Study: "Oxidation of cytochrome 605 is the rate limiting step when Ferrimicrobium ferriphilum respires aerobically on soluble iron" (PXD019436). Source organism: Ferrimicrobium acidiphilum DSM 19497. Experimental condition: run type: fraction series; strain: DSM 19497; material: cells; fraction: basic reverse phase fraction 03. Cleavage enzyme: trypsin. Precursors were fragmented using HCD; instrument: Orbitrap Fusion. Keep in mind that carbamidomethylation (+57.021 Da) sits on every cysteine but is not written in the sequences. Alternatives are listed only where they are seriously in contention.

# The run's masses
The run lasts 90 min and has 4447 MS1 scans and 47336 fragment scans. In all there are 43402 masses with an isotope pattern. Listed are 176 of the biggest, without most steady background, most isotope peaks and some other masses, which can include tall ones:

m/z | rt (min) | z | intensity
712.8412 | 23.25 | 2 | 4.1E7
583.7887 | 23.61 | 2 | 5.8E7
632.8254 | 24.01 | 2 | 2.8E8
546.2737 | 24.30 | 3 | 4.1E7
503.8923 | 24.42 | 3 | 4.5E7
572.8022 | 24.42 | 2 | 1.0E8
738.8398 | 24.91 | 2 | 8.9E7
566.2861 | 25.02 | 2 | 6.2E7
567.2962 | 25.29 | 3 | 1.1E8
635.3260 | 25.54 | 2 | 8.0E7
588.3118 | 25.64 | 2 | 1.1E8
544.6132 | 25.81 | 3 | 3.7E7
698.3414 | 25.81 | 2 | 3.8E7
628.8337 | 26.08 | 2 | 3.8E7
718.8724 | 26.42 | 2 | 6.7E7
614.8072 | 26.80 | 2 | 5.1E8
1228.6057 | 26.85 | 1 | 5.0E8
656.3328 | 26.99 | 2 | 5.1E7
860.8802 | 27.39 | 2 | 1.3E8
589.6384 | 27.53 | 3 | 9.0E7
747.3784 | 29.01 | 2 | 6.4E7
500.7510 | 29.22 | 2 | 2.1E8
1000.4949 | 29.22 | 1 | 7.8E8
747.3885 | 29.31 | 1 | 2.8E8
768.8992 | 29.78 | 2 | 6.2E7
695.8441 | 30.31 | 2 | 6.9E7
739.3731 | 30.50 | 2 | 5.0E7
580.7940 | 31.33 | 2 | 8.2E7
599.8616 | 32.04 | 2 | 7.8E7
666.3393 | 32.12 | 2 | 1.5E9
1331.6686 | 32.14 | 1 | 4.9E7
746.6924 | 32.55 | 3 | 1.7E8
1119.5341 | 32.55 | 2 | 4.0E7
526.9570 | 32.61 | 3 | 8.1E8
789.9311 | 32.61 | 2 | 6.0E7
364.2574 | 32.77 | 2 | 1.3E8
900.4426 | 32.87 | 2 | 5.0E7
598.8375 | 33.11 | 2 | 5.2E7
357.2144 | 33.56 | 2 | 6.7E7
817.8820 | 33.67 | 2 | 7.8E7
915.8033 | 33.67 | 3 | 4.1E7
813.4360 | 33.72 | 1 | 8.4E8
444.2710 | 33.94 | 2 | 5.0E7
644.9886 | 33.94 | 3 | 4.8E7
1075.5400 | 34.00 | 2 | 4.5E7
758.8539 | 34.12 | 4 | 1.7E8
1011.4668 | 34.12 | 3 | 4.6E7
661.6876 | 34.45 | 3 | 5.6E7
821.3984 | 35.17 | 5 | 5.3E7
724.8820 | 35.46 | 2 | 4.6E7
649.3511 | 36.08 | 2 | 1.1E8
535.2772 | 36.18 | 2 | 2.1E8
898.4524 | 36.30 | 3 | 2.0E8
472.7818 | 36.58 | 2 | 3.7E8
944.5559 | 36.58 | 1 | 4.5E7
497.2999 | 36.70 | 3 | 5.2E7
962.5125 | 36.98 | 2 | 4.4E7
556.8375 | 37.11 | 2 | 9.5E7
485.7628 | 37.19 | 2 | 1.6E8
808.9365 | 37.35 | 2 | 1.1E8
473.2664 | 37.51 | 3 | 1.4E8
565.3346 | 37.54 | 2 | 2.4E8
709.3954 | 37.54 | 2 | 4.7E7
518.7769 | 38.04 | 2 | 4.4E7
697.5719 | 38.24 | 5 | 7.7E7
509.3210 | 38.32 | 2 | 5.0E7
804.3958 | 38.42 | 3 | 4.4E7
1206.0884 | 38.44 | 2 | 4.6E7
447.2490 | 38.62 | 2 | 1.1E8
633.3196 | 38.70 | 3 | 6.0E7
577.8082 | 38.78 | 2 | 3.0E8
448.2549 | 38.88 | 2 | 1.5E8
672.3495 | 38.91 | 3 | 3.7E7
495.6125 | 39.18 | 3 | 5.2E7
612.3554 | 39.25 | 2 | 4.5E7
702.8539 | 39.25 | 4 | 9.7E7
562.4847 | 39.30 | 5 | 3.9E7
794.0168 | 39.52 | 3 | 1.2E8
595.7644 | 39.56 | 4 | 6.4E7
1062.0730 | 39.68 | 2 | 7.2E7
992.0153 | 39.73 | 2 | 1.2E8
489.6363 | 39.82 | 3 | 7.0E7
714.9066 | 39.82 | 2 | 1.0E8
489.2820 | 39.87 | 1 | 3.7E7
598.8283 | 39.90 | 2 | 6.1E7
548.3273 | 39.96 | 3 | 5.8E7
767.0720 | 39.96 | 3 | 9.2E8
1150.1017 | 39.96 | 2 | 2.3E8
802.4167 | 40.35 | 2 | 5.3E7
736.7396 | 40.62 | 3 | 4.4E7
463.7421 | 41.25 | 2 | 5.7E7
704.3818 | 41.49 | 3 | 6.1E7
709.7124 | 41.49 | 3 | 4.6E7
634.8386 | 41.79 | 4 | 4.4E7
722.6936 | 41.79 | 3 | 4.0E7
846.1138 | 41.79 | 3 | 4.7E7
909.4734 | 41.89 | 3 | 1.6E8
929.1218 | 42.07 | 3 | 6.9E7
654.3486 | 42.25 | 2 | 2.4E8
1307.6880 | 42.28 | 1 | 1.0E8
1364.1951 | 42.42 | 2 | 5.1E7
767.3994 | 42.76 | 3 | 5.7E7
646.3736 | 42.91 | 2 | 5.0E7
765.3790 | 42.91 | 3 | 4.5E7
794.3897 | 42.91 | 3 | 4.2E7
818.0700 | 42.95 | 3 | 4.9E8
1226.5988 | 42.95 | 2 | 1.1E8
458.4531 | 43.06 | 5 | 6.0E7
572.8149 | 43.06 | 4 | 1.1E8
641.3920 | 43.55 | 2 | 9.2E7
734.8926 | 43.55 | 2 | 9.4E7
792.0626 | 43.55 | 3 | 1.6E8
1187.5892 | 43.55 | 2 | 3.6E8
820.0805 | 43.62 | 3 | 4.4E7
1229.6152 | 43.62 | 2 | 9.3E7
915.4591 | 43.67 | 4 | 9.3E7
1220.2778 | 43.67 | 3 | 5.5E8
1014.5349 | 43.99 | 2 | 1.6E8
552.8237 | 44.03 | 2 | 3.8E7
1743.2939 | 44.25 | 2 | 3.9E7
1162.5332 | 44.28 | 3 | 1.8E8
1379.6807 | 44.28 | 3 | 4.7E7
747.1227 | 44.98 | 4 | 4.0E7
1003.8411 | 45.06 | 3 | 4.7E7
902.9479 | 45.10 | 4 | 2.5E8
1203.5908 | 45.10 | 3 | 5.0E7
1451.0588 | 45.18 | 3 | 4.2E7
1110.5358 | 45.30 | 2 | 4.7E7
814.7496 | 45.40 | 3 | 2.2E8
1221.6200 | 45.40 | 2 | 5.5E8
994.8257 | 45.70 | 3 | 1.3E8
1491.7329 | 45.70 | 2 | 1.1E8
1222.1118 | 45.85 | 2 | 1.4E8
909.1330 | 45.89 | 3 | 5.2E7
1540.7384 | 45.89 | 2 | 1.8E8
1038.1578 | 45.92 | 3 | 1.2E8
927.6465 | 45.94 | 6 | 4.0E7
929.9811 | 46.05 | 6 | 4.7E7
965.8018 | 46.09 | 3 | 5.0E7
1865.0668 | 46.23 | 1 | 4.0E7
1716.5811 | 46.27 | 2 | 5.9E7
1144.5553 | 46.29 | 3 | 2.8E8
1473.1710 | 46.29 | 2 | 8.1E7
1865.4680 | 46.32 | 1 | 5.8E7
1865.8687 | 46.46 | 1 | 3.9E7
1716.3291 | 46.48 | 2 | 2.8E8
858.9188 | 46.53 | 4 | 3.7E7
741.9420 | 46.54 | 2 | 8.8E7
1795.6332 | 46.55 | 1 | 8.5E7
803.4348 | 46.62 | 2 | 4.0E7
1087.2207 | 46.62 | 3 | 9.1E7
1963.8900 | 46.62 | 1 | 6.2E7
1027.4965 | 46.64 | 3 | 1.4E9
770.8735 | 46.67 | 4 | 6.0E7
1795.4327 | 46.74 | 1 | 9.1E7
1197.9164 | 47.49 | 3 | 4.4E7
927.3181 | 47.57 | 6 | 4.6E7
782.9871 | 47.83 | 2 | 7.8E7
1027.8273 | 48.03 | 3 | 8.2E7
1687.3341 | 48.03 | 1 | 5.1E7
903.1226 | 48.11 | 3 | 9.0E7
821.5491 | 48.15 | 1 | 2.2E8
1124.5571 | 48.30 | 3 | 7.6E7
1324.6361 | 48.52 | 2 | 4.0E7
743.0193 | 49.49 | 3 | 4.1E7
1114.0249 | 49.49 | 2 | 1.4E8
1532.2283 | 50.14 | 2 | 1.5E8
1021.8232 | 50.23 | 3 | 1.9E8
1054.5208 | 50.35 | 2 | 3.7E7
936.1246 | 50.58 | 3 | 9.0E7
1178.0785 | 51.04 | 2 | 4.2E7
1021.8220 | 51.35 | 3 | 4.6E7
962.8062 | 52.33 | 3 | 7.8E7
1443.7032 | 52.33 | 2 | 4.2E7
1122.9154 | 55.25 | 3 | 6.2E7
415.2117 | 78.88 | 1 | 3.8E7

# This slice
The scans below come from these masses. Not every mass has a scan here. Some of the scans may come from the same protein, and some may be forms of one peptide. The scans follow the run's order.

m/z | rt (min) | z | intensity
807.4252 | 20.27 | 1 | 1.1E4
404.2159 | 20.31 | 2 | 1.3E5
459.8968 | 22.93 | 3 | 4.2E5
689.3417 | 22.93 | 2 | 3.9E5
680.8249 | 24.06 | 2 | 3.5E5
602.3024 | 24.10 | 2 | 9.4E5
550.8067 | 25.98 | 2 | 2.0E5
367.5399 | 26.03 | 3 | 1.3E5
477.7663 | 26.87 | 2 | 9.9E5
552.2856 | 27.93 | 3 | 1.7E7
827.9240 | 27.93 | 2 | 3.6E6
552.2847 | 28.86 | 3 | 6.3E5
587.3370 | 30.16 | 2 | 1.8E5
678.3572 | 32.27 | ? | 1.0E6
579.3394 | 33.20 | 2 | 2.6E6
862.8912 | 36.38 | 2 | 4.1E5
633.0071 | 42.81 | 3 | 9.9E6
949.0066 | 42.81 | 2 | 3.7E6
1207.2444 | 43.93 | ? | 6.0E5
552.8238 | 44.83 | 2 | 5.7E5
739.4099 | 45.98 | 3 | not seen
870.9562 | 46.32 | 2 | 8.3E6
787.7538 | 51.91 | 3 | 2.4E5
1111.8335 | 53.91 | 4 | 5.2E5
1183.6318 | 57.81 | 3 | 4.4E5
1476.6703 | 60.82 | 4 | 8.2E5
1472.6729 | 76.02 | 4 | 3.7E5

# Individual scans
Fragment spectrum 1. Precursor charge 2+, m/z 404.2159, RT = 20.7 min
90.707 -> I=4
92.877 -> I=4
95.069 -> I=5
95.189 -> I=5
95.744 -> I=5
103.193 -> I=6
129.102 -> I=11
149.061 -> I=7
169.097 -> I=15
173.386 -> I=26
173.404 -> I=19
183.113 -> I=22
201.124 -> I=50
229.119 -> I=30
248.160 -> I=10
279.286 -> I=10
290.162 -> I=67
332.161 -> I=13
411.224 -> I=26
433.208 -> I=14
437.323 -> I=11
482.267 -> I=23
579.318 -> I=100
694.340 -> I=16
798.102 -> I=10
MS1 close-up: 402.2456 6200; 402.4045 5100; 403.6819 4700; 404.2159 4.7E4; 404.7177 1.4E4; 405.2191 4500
Candidate sequences:
1. LDPAYTK: 99%
Source protein: Type II secretion system protein G (epsG, A0A0D8FU61)
Identified fragments: 579.318 [y5] | 290.162 [y5 2+] | 201.124 [a2] | 229.119 [b2] | 411.224 [y3] | 482.267 [y4] | 694.340 [y6] | 169.097 [PA internal] | 433.208 [PAYT internal] | 332.161 [PAY internal] | 129.102 [y1-H2O] | 248.160 [y2]

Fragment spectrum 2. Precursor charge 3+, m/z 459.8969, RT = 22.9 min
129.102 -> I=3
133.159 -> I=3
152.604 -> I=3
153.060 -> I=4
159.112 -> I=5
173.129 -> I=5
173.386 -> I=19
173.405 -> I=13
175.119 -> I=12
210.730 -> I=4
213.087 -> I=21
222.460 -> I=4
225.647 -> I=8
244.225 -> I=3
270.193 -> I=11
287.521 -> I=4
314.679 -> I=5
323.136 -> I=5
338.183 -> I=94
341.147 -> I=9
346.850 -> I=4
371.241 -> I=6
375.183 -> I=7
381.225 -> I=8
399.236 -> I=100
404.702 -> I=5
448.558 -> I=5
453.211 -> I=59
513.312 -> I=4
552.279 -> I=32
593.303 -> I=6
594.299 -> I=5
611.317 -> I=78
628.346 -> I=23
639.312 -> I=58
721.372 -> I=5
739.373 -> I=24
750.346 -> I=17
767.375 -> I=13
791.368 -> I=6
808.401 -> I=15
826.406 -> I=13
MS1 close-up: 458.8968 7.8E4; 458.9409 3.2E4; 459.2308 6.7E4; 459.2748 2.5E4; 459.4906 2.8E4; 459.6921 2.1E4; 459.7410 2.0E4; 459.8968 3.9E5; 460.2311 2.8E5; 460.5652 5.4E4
Candidate sequences:
1. RIEPDQSVDYR: 99%
Source protein: Cyclic di-GMP phosphodiesterase Gmr (gmr5, A0A0D8FU03)
Identified fragments: 399.236 [b3] | 338.183 [y2] | 611.317 [b5] | 453.211 [y3] | 639.312 [y5] | 552.279 [y4] | 739.373 [b6] | 213.087 [PD internal] | 750.346 [y6-NH3] | 808.401 [b7-H2O] | 767.375 [y6] | 826.406 [b7] | 175.119 [y1] | 270.193 [b2] | 341.147 [PDQ internal] | 381.225 [b3-H2O] | 375.183 [y6-H2O 2+] | 593.303 [b5-H2O] | 371.241 [a3] | 404.702 [b7-H2O 2+]

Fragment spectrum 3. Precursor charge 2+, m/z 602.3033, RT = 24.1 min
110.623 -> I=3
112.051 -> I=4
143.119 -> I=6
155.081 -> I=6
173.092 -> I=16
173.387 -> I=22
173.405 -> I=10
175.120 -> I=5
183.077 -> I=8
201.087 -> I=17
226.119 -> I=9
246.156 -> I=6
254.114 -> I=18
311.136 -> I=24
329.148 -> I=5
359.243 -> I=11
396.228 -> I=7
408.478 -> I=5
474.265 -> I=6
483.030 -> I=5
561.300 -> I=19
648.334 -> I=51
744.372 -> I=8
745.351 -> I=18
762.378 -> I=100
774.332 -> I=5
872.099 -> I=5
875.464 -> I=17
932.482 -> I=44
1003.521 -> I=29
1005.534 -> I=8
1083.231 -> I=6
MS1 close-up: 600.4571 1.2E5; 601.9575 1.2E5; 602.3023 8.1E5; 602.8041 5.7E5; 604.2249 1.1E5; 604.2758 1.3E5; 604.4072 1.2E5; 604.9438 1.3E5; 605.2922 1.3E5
Candidate sequences:
1. EAAGLNSSDIAR: 99%
Source protein: ATP-dependent DNA helicase RecG (recG, A0A0D8FYG0)
Identified fragments: 762.378 [y7] | 648.334 [y6] | 932.482 [y9] | 1003.521 [y10] | 311.136 [b4-H2O] | 561.300 [y5] | 745.351 [y7-NH3] | 254.114 [b3-H2O] | 875.464 [y8] | 201.087 [b2] | 173.092 [a2] | 359.243 [y3] | 744.372 [y7-H2O] | 183.077 [b2-H2O] | 246.156 [y2] | 474.265 [y4] | 175.120 [y1] | 329.148 [b4]

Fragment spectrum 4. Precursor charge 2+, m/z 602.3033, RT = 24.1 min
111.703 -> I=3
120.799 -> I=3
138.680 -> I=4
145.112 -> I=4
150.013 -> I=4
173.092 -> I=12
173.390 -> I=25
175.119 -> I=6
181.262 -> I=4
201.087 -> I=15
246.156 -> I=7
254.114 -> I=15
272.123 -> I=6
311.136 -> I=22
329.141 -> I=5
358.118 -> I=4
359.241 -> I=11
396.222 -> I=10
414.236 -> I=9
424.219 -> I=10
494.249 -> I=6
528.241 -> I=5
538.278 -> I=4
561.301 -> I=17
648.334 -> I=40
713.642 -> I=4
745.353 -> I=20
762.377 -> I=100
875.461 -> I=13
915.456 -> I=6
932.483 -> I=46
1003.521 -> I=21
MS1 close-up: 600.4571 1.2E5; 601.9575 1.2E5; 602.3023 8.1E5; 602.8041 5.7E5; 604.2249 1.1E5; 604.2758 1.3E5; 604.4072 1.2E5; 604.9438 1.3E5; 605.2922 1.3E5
Same precursor as scan 3 and at about the same time. Shared peaks include that scan's y2, y3, y5, y6, y7, y8, y9 and y10.
Candidate sequences:
1. EAAGLNSSDIAR: 99%
Source protein: ATP-dependent DNA helicase RecG (recG, A0A0D8FYG0)
Identified fragments: 762.377 [y7] | 932.483 [y9] | 648.334 [y6] | 311.136 [b4-H2O] | 1003.521 [y10] | 745.353 [y7-NH3] | 561.301 [y5] | 254.114 [b3-H2O] | 201.087 [b2] | 875.461 [y8] | 173.092 [a2] | 359.241 [y3] | 424.219 [b5-H2O] | 246.156 [y2] | 915.456 [y9-NH3] | 272.123 [b3] | 175.119 [y1]

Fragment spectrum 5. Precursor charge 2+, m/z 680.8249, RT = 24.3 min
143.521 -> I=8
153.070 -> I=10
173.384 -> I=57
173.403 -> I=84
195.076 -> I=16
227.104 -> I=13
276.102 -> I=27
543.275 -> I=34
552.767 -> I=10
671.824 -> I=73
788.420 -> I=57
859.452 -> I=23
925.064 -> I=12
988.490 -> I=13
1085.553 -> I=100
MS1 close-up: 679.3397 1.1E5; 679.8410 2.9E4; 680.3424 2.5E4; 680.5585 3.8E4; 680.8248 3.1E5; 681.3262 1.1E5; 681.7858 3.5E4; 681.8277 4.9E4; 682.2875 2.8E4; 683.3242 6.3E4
Candidate sequences:
1. QM[Oxidation]PEAPSLAN[Deamidated]SAK: 75%
Source protein: Formiminotransferase-cyclodeaminase (FEAC_16140, A0A0D8FTS9), if the peptide is right
Identified fragments: 1085.553 [y11] | 671.824 [p-H2O 2+] | 788.420 [y8] | 543.275 [y11 2+] | 276.102 [b2] | 859.452 [y9] | 988.490 [y10] | 227.104 [PE internal]

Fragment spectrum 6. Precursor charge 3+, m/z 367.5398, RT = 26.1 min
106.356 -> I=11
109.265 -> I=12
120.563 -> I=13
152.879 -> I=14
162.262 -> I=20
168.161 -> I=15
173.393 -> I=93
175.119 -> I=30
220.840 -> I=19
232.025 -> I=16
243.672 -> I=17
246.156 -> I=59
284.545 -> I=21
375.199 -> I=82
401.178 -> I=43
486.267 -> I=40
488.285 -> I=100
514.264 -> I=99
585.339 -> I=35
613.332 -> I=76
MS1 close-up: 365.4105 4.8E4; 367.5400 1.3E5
Candidate sequences:
1. DRELVLEAR: 99%
Source protein: ATP-dependent DNA helicase RecG (recG, A0A0D8FYG0)
Identified fragments: 488.285 [y4] | 514.264 [b4] | 375.199 [y3] | 613.332 [b5] | 246.156 [y2] | 401.178 [b3] | 486.267 [a4] | 585.339 [a5] | 175.119 [y1]

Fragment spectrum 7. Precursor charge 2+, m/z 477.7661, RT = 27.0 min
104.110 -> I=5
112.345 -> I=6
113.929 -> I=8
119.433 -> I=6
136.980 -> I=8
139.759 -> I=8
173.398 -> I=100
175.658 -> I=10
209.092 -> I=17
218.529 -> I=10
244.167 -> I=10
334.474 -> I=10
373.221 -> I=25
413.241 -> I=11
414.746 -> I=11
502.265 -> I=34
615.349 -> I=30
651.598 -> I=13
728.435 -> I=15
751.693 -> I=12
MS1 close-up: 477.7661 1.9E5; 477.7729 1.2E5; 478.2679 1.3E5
Candidate sequences:
1. EPILETPR: 99%
Source protein: Cyclic di-GMP phosphodiesterase Gmr (gmr5, A0A0D8FU03)
Identified fragments: 502.265 [y4] | 615.349 [y5] | 373.221 [y3] | 209.092 [b2-H2O] | 728.435 [y6]

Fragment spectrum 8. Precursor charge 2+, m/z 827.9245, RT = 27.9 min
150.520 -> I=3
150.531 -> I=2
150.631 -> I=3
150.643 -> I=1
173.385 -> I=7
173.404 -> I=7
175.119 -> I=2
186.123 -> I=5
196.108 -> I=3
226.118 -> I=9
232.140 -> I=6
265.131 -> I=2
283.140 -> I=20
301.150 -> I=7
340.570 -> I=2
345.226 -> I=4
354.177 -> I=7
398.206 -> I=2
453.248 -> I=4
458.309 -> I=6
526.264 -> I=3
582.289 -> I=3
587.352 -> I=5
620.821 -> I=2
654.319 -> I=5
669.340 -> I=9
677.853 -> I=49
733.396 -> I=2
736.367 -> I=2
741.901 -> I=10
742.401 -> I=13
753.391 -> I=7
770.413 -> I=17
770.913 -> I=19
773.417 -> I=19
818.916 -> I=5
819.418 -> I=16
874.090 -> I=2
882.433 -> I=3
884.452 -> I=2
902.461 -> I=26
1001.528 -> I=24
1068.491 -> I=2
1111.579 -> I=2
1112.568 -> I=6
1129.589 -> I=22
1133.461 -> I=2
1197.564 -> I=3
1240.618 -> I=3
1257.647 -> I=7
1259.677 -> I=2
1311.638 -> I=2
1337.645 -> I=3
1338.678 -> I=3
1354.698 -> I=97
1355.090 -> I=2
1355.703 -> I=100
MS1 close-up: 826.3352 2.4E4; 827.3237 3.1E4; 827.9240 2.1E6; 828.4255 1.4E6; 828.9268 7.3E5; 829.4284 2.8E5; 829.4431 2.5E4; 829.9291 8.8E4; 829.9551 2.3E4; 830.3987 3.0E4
Candidate sequences:
1. DGKPQQVEGEELLGR: 99%
Source protein: Peptide deformylase (def, A0A0D8FST1)
Identified fragments: 1355.703 [y12 13C] | 1354.698 [y12] | 677.853 [y12 2+] | 902.461 [y8] | 1001.528 [y9] | 1129.589 [y10] | 283.140 [b3-H2O] | 773.417 [y7] | 770.913 [y14 2+ 13C] | 770.413 [y14 2+] | 819.418 [p-NH3 2+] | 742.401 [y13 2+ 13C] | 741.901 [y13 2+] | 226.118 [PQ internal] | 669.340 [y12-NH3 2+] | 354.177 [PQQ internal] | 301.150 [b3] | 1257.647 [y11] | 753.391 [b7] | 232.140 [y2] | 458.309 [y4] | 1112.568 [y10-NH3] | 186.123 [GK internal] | 654.319 [b6] | 587.352 [y5] | 818.916 [p-H2O 2+] | 453.248 [PQQV internal] | 345.226 [y3] | 882.433 [b8] | 526.264 [b5] | 1240.618 [y11-NH3] | 582.289 [PQQVE internal] | 884.452 [y8-H2O] | 1111.579 [y10-H2O] | 736.367 [b7-NH3] | 175.119 [y1] | 398.206 [b4] | 1068.491 [b10]

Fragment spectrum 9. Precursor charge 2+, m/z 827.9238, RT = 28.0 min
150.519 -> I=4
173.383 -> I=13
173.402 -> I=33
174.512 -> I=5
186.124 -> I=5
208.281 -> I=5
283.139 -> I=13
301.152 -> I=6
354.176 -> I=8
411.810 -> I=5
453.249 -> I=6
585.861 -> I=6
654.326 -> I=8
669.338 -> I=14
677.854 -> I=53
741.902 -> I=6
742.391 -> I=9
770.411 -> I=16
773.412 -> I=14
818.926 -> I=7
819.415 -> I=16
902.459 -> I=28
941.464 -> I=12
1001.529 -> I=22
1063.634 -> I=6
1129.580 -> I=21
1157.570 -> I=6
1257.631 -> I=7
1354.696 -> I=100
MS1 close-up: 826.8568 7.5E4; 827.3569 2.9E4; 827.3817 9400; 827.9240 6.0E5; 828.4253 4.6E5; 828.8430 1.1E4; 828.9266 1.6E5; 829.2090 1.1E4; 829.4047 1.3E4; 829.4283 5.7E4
Same precursor as scan 8 and at about the same time. The peaks in common include that scan's y8, y9, y10, y11, y12, y12 2+, y13 2+ and y14 2+.
Candidate sequences:
1. DGKPQQVEGEELLGR: 99%
Source protein: Peptide deformylase (def, A0A0D8FST1)
Identified fragments: 1354.696 [y12] | 677.854 [y12 2+] | 902.459 [y8] | 1001.529 [y9] | 1129.580 [y10] | 770.411 [y14 2+] | 819.415 [p-NH3 2+] | 773.412 [y7] | 669.338 [y12-NH3 2+] | 283.139 [b3-H2O] | 354.176 [PQQ internal] | 654.326 [b6] | 818.926 [p-H2O 2+] | 1257.631 [y11] | 301.152 [b3] | 741.902 [y13 2+] | 453.249 [PQQV internal] | 186.124 [GK internal]

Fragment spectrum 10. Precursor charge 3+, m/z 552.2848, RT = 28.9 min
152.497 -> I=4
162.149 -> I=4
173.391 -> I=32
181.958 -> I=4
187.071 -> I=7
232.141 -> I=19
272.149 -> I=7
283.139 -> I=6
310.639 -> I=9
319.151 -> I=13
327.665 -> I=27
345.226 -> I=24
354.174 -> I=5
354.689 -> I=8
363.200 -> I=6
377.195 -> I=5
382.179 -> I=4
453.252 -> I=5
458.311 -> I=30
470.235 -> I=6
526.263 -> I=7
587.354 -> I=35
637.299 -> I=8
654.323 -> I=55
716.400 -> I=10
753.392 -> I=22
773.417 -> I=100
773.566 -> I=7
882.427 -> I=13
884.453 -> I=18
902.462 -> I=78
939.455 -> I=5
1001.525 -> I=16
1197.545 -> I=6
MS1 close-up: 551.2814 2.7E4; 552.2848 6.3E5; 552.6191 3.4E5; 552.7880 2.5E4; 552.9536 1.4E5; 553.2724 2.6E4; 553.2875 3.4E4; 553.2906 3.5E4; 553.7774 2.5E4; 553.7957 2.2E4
The same neutral mass as scan 9, in a different charge state. Recurring here: scan 9's b6, y7, y8 and y9.
Candidate sequences:
1. DGKPQQVEGEELLGR: 99%
Source protein: Peptide deformylase (def, A0A0D8FST1)
Identified fragments: 773.417 [y7] | 902.462 [y8] | 654.323 [b6] | 587.354 [y5] | 458.311 [y4] | 327.665 [b6 2+] | 345.226 [y3] | 753.392 [b7] | 232.141 [y2] | 884.453 [y8-H2O] | 1001.525 [y9] | 319.151 [b6-NH3 2+] | 882.427 [b8] | 716.400 [y6] | 637.299 [b6-NH3] | 187.071 [EG internal] | 526.263 [b5] | 1197.545 [b11] | 470.235 [b9 2+] | 283.139 [b3-H2O] | 939.455 [b9] | 377.195 [b7 2+]

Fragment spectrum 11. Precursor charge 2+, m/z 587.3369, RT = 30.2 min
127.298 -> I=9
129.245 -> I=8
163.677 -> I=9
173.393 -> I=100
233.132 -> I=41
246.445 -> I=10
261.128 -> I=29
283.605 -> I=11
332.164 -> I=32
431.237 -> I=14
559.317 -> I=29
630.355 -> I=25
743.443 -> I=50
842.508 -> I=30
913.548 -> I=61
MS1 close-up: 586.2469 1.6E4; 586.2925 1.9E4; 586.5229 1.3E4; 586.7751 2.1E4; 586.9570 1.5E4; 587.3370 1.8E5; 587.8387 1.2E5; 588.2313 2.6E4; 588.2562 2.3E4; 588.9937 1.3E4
Candidate sequences:
1. M[Oxidation]IAVLAGGVGAAK: 90%
Source protein: 2-phospho-L-lactate transferase (cofD, A0A0D8FXU7)
Identified fragments: 913.548 [y11] | 743.443 [y9] | 233.132 [a2] | 332.164 [b3] | 842.508 [y10] | 261.128 [b2] | 559.317 [y7] | 630.355 [y8] | 431.237 [b4]

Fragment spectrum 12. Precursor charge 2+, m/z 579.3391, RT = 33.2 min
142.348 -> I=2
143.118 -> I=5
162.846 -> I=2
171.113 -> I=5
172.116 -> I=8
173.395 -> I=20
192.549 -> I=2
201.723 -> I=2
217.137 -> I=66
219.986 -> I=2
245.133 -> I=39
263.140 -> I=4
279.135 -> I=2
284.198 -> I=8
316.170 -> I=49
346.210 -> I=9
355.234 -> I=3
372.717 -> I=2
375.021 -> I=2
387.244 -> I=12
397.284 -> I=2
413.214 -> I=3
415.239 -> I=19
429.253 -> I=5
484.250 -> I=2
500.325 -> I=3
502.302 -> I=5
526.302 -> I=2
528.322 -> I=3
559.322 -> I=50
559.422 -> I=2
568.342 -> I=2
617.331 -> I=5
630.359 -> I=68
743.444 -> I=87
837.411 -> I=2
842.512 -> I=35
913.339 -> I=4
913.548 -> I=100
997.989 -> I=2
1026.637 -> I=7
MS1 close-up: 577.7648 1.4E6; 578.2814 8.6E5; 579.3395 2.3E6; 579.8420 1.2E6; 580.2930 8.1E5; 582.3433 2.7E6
Compared with scan 11, the neutral mass is about 16.00 Da lighter. Shared peaks include scan 11's y7, y8, y9, y10 and y11. Moved by the same mass: that scan's b2 to 245.133, b3 to 316.170, b4 to 415.239.
Candidate sequences:
1. MIAVLAGGVGAAK: 99%
Source protein: 2-phospho-L-lactate transferase (cofD, A0A0D8FXU7)
Identified fragments: 913.548 [y11] | 743.444 [y9] | 630.359 [y8] | 217.137 [a2] | 559.322 [y7] | 316.170 [b3] | 245.133 [b2] | 842.512 [y10] | 415.239 [b4] | 387.244 [a4] | 346.210 [y4] | 284.198 [IAV internal] | 1026.637 [y12] | 171.113 [AV internal] | 502.302 [y6] | 143.118 [AV-CO internal] | 355.234 [AVLA internal] | 528.322 [b5] | 500.325 [a5] | 397.284 [IAVL internal]

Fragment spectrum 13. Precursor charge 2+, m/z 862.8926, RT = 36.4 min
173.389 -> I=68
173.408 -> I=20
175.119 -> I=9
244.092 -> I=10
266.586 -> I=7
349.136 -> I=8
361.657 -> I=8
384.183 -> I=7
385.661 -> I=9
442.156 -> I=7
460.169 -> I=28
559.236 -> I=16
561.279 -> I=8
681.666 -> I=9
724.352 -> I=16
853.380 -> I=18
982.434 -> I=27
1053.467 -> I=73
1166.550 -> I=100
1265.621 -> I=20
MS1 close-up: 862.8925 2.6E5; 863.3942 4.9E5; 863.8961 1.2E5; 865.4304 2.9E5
Candidate sequences:
1. DTDQVIAEEYAWER: 99%
Source protein: Cyclic di-GMP phosphodiesterase Gmr (gmr5, A0A0D8FU03)
Identified fragments: 1166.550 [y9] | 1053.467 [y8] | 460.169 [b4] | 982.434 [y7] | 1265.621 [y10] | 853.380 [y6] | 559.236 [b5] | 244.092 [DQ internal] | 175.119 [y1] | 561.279 [y4] | 442.156 [b4-H2O]

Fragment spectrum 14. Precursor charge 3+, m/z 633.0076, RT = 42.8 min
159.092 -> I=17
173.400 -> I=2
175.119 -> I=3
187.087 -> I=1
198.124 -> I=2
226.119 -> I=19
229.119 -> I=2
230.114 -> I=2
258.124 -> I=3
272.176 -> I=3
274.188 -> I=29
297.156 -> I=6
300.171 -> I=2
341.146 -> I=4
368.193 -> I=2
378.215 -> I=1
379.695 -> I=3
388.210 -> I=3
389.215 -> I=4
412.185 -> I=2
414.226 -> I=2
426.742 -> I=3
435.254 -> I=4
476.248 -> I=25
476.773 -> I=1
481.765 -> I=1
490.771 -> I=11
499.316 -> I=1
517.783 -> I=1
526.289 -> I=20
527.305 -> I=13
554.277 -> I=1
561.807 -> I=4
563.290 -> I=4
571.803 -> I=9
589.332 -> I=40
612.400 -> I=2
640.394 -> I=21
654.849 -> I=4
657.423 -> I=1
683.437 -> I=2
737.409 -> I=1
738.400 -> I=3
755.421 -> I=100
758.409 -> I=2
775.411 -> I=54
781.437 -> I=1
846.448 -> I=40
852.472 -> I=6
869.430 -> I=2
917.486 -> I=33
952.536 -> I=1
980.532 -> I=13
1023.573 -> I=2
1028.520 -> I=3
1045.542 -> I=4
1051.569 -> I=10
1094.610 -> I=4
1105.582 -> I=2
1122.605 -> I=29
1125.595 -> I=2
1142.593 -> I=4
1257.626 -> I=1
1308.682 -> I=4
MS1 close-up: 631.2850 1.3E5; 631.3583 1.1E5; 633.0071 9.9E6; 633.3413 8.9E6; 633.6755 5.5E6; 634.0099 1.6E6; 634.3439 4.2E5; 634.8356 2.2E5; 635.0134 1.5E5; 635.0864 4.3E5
Candidate sequences:
1. RAWLLDPQAAWISDVR: 99%
Source protein: SPBc2 prophage-derived glycosyltransferase SunS (sunS1, A0A0D8FWE2)
Identified fragments: 755.421 [b6] | 775.411 [y6] | 589.332 [y5] | 846.448 [y7] | 917.486 [y8] | 274.188 [y2] | 1122.605 [b10] | 476.248 [y4] | 640.394 [b5] | 526.289 [b9 2+] | 226.119 [PQ internal] | 159.092 [imm W] | 980.532 [b8] | 527.305 [b4] | 490.771 [b8 2+] | 1051.569 [b9] | 571.803 [y10 2+] | 297.156 [PQA internal] | 852.472 [b7] | 563.290 [y10-NH3 2+] | 654.849 [b11 2+] | 1308.682 [b11] | 389.215 [y3] | 1045.542 [y9] | 1094.610 [a10] | 341.146 [DPQ internal] | 1142.593 [y10] | 561.807 [b10 2+] | 258.124 [AW internal] | 1028.520 [y9-NH3] | 379.695 [y6-NH3 2+] | 426.742 [b7 2+] | 175.119 [y1] | 272.176 [WL-CO internal] | 388.210 [y6 2+] | 738.400 [b6-NH3] | 612.400 [a5] | 414.226 [b3] | 1023.573 [a9] | 230.114 [y4-NH3 2+] | 1105.582 [b10-NH3] | 368.193 [PQAA internal] | 229.119 [LD internal] | 198.124 [PQ-CO internal] | 412.185 [DPQA internal] | 300.171 [WL internal] | 499.316 [a4] | 481.765 [b8-H2O 2+] | 1257.626 [y11] | 554.277 [PQAAW internal] | 737.409 [b6-H2O] | 952.536 [a8] | 378.215 [b6 2+]

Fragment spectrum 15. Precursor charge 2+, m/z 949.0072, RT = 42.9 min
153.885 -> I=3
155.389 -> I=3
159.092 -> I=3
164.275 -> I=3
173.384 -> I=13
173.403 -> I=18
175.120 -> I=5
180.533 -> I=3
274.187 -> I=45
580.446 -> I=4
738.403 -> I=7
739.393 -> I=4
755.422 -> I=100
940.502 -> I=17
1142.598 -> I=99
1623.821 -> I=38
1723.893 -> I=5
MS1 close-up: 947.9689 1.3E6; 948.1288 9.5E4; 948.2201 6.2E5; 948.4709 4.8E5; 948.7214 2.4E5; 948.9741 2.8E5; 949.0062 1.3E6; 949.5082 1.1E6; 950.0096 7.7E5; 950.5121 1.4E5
Same neutral mass as scan 14, at another charge and at about the same time. The peaks in common include scan 14's b6, y1, y2 and y10.
Candidate sequences:
1. RAWLLDPQAAWISDVR: 60%
Source protein: SPBc2 prophage-derived glycosyltransferase SunS (sunS1, A0A0D8FWE2), if the peptide is right
Identified fragments: 755.422 [b6] | 1142.598 [y10] | 274.187 [y2] | 1623.821 [b14] | 940.502 [p-NH3 2+] | 1723.893 [y15-NH3] | 175.120 [y1] | 159.092 [imm W]

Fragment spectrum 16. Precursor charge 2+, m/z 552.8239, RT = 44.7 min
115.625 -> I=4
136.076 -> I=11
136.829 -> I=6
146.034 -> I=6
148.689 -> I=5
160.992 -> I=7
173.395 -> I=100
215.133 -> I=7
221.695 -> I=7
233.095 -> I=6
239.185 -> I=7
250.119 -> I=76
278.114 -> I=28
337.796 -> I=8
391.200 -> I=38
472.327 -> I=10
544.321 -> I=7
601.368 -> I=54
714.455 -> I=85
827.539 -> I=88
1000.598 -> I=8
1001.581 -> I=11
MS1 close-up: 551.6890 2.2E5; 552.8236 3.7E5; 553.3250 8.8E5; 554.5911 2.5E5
Candidate sequences:
1. NYLIEALLR: 99%
Source protein: SPBc2 prophage-derived glycosyltransferase SunS (sunS1, A0A0D8FWE2)
Identified fragments: 827.539 [y7] | 714.455 [y6] | 250.119 [a2] | 601.368 [y5] | 391.200 [b3] | 278.114 [b2] | 136.076 [imm Y] | 472.327 [y4]

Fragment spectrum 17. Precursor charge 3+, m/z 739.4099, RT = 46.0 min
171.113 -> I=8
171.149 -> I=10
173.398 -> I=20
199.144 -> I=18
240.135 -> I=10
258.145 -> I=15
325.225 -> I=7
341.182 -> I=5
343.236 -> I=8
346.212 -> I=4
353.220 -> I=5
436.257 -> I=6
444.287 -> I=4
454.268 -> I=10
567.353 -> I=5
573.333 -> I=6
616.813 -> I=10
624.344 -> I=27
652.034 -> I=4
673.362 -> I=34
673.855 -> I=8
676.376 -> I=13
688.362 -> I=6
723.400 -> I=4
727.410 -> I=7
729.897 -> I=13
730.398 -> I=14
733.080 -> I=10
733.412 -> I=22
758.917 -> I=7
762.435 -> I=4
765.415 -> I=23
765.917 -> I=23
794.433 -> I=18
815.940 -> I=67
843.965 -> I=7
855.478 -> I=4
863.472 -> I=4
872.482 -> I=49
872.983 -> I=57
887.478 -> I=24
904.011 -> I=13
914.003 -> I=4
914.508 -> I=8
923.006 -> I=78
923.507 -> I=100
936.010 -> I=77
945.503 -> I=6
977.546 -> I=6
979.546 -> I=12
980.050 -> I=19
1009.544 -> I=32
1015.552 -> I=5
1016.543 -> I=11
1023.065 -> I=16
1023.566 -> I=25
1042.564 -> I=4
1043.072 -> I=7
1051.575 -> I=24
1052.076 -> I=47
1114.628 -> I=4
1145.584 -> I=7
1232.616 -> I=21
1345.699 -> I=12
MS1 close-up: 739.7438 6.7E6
Candidate sequences:
1. VVFPSVAAAM[Oxidation]IVKDEVANIAR: 98%
Source protein: SPBc2 prophage-derived glycosyltransferase SunS (sunS1, A0A0D8FWE2)
Identified fragments: 936.010 [y18 2+] | 872.983 [b17 2+ 13C] | 872.482 [b17 2+] | 673.362 [y19 3+] | 1009.544 [y19 2+] | 624.344 [y18 3+] | 887.478 [y17 2+] | 733.412 [p-H2O 3+] | 199.144 [b2] | 794.433 [y15 2+] | 904.011 [y18-CH4SO 2+] | 171.149 [a2] | 843.965 [y16 2+] | 758.917 [y14 2+] | 977.546 [y19-CH4SO 2+] | 1015.552 [y9] | 723.400 [y13 2+] | 1114.628 [y10] | 863.472 [b17-H2O 2+] | 762.435 [y15-CH4SO 2+] | 855.478 [y17-CH4SO 2+] | 346.212 [b3]
Probably mixed in: LGSLTLTALLSEAEKDEIVGR/3 at m/z 739.08, with 171.113 [b2] | 258.145 [b3] | 688.362 [y6] | 945.503 [y8] | 1016.543 [y9] | 1145.584 [y10] | 1232.616 [y11] | 1345.699 [y12]

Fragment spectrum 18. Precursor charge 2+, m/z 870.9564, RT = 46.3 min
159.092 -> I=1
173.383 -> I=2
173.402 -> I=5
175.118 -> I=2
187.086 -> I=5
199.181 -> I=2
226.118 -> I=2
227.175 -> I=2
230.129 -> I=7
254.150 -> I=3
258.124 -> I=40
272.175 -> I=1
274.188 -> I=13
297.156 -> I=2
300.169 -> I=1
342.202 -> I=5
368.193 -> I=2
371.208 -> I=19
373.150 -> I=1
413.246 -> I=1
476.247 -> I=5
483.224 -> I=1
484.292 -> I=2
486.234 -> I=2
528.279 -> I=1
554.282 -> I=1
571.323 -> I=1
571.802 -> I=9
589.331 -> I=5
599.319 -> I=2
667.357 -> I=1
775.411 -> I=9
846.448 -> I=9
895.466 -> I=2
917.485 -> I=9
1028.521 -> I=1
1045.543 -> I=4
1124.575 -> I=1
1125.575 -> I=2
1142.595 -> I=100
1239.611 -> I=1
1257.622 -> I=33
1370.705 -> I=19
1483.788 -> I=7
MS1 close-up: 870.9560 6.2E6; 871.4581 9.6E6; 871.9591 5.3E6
Against scan 14, the neutral mass is about 156.10 Da lighter. The peaks in common include scan 14's y5, y6, y7, y8, y9, y10, y10 2+ and y11. Moved by the same mass: that scan's b3 to 258.124 (b2 here), b4 to 371.208 (b3 here), b5 to 484.292 (b4 here), b6 to 599.319 (b5 here), b9 to 895.466 (b8 here).
Candidate sequences:
1. AWLLDPQAAWISDVR: 99%
Source protein: SPBc2 prophage-derived glycosyltransferase SunS (sunS1, A0A0D8FWE2)
Identified fragments: 1142.595 [y10] | 258.124 [b2] | 1257.622 [y11] | 371.208 [b3] | 1370.705 [y12] | 274.188 [y2] | 917.485 [y8] | 775.411 [y6] | 846.448 [y7] | 571.802 [y10 2+] | 230.129 [a2] | 1483.788 [y13] | 342.202 [LLD internal] | 476.247 [y4] | 589.331 [y5] | 1045.543 [y9] | 599.319 [b5] | 226.118 [PQ internal] | 199.181 [LL-CO internal] | 297.156 [PQA internal] | 368.193 [PQAA internal] | 484.292 [b4] | 1125.575 [y10-NH3] | 227.175 [LL internal] | 175.118 [y1] | 895.466 [b8] | 1028.521 [y9-NH3] | 528.279 [WLLD internal] | 667.357 [PQAAWI internal] | 571.323 [y5-H2O] | 300.169 [WL internal] | 159.092 [imm W] | 272.175 [WL-CO internal] | 1239.611 [y11-H2O]

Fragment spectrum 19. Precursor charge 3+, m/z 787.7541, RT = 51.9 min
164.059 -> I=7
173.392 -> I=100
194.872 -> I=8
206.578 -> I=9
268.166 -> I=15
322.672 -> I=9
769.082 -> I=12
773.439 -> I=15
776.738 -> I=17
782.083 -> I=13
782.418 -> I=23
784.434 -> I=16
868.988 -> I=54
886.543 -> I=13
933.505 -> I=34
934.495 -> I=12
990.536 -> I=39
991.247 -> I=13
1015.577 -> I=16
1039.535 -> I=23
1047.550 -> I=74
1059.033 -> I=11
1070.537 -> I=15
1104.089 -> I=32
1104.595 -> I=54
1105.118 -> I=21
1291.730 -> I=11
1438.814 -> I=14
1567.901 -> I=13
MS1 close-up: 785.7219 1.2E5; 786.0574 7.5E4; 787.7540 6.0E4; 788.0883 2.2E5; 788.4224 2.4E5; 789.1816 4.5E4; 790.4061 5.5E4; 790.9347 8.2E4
Candidate sequences:
1. GPLNNEGIQFYIELLDRLEK: 99%
Source protein: Beta-glucosidase (bglB, A0A0D8FUW7)
Identified fragments: 1047.550 [y17 2+] | 868.988 [y14 2+] | 1104.595 [y18 2+ 13C] | 990.536 [y16 2+] | 933.505 [y15 2+] | 1104.089 [y18 2+] | 782.418 [p-NH3 3+ 13C] | 1015.577 [y8] | 268.166 [b3] | 773.439 [y6] | 1070.537 [b10] | 1438.814 [y11] | 782.083 [p-NH3 3+] | 886.543 [y7] | 1291.730 [y10]

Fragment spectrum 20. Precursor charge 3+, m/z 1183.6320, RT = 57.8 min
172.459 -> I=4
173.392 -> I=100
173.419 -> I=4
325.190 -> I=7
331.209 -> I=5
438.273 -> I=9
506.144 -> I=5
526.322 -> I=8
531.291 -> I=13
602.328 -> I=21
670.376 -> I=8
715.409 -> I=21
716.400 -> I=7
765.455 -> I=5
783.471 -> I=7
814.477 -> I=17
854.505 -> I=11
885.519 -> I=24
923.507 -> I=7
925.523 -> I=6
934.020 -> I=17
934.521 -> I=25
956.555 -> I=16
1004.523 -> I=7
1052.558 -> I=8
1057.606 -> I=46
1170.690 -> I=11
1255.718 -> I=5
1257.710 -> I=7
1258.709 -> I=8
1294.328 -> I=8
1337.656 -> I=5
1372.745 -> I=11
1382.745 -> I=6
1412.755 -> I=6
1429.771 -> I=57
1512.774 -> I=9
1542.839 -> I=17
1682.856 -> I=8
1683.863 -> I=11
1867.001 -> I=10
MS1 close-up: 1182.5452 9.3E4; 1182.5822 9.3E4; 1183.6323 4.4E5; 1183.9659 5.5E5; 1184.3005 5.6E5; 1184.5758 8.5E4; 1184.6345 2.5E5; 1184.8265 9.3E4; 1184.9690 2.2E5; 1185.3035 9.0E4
Candidate sequences:
1. VALEIGSIASQLAEQGN[Deamidated]PNLIGDSITAAVLAEAGVR: 65%
2. VALEIGSIASQLAEQ[Deamidated]GNPNLIGDSITAAVLAEAGVR: 10%
3. VALEIGSIASQ[Deamidated]LAEQGNPNLIGDSITAAVLAEAGVR: 10%
Source protein: Formiminotransferase-cyclodeaminase (FEAC_16140, A0A0D8FTS9)
Identified fragments (top candidate): 1429.771 [y15] | 1057.606 [y11] | 934.521 [y19 2+ 13C] | 885.519 [y9] | 602.328 [y6] | 715.409 [y7] | 1542.839 [y16] | 934.020 [y19 2+] | 814.477 [y8] | 956.555 [y10] | 531.291 [y5] | 854.505 [b9] | 1170.690 [y12] | 1683.863 [b17 13C] | 1372.745 [y14] | 1867.001 [y19] | 438.273 [PNLI internal] | 1258.709 [y13 13C] | 670.376 [b7] | 1052.558 [b11-NH3] | 526.322 [b5] | 1682.856 [b17] | 1257.710 [y13] | 325.190 [PNL internal] | 923.507 [b10-H2O] | 783.471 [b8] | 1382.745 [b14] | 1412.755 [y15-NH3] | 331.209 [y3] | 765.455 [b8-H2O]

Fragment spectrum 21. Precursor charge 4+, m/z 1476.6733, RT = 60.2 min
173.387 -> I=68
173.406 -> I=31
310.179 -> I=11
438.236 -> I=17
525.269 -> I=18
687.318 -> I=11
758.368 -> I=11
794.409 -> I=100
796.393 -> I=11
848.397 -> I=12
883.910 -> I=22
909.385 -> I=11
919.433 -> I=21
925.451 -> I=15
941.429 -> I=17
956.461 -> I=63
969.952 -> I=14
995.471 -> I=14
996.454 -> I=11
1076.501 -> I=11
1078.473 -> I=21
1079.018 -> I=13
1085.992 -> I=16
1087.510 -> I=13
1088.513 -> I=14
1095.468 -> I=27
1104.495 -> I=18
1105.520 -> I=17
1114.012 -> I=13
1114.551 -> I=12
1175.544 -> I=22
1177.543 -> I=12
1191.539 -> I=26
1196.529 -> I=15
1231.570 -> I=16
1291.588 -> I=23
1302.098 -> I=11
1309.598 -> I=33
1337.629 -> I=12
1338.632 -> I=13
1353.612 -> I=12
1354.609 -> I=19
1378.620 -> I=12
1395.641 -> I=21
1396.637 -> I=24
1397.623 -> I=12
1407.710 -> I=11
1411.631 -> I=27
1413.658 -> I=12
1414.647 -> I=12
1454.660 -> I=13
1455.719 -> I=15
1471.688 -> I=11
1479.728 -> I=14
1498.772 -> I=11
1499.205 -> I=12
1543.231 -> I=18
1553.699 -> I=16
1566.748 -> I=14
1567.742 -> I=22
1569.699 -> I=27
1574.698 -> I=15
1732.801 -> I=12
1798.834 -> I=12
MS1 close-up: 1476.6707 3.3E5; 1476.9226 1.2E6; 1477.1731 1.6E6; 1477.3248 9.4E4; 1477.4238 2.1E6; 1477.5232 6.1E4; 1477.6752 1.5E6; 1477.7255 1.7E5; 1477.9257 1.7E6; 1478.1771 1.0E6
Candidate sequences: unknown

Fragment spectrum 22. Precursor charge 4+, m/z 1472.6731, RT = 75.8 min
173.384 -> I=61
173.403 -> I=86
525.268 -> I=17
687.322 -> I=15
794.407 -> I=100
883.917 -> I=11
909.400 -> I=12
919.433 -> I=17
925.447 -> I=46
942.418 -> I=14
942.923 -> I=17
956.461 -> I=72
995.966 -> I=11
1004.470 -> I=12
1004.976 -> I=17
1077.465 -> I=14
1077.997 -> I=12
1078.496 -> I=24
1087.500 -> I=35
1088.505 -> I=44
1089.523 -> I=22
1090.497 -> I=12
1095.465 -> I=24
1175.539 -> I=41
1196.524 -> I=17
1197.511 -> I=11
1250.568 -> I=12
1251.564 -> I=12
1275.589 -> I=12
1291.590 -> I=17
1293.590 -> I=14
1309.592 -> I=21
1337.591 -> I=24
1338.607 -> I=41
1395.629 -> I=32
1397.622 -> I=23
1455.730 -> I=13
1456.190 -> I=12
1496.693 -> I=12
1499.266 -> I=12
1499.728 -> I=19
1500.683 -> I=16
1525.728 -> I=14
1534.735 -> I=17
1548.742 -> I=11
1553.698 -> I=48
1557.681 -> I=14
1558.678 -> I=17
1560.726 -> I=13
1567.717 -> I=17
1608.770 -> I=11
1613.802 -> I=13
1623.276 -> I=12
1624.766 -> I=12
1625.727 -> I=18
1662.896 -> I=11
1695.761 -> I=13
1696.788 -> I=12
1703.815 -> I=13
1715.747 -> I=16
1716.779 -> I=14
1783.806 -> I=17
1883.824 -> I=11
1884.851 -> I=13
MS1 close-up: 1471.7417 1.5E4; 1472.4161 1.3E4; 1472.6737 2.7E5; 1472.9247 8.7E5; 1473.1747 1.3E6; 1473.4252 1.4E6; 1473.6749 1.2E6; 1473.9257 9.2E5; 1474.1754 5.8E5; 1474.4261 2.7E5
Candidate sequences: no confident match

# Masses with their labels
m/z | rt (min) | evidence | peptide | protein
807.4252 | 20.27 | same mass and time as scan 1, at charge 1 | LDPAYTK | epsG
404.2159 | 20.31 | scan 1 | LDPAYTK | epsG
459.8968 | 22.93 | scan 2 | RIEPDQSVDYR | gmr5
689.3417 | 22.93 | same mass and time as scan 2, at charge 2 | RIEPDQSVDYR | gmr5
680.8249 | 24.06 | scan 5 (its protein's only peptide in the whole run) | QM[Oxidation]PEAPSLAN[Deamidated]SAK (uncertain) | Formiminotransferase-cyclodeaminase (A0A0D8FTS9), if the peptide is right (rests on one peptide)
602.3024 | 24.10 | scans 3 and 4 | EAAGLNSSDIAR | recG
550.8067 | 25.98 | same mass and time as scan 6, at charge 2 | DRELVLEAR | recG
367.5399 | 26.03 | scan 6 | DRELVLEAR | recG
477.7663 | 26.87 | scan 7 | EPILETPR | gmr5
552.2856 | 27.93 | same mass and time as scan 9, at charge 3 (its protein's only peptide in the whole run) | DGKPQQVEGEELLGR | def (rests on one peptide)
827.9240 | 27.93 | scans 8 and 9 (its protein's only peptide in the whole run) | DGKPQQVEGEELLGR | def (rests on one peptide)
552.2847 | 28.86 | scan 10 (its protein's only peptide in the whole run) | DGKPQQVEGEELLGR | def (rests on one peptide)
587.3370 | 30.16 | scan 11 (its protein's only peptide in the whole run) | M[Oxidation]IAVLAGGVGAAK | cofD (rests on one peptide)
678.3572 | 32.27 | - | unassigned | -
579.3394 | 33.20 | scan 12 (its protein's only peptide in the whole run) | MIAVLAGGVGAAK | cofD (rests on one peptide)
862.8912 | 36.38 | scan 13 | DTDQVIAEEYAWER | gmr5
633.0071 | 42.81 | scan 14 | RAWLLDPQAAWISDVR | sunS1
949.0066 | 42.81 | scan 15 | RAWLLDPQAAWISDVR (uncertain) | sunS1, if the peptide is right
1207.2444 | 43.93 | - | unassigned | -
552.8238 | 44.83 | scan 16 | NYLIEALLR | sunS1
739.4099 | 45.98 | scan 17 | VVFPSVAAAM[Oxidation]IVKDEVANIAR | sunS1
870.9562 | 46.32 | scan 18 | AWLLDPQAAWISDVR | sunS1
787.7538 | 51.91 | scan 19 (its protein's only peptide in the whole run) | GPLNNEGIQFYIELLDRLEK | bglB (rests on one peptide)
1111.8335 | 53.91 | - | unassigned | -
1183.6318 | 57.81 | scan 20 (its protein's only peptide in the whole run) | VALEIGSIASQLAEQGN[Deamidated]PNLIGDSITAAVLAEAGVR (uncertain) | Formiminotransferase-cyclodeaminase (A0A0D8FTS9) (rests on one peptide)
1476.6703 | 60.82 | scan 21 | unassigned | -
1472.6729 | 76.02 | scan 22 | unassigned | -

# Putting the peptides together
- Scans 2, 7 and 13: 3 peptides of Cyclic di-GMP phosphodiesterase Gmr (gmr5, A0A0D8FU03). These scans cover residues 346-356, 558-571 and 588-595 of its 769 residues.
- Scans 3, 4 and 6: 2 peptides of ATP-dependent DNA helicase RecG (recG, A0A0D8FYG0). These scans cover residues 157-168 and 674-682 of its 720 residues.
- Scans 14, 16, 17 and 18: 4 peptides of SPBc2 prophage-derived glycosyltransferase SunS (sunS1, A0A0D8FWE2). These scans cover residues 62-77, 98-118 and 348-356 of its 498 residues. Scan 15 may belong here too.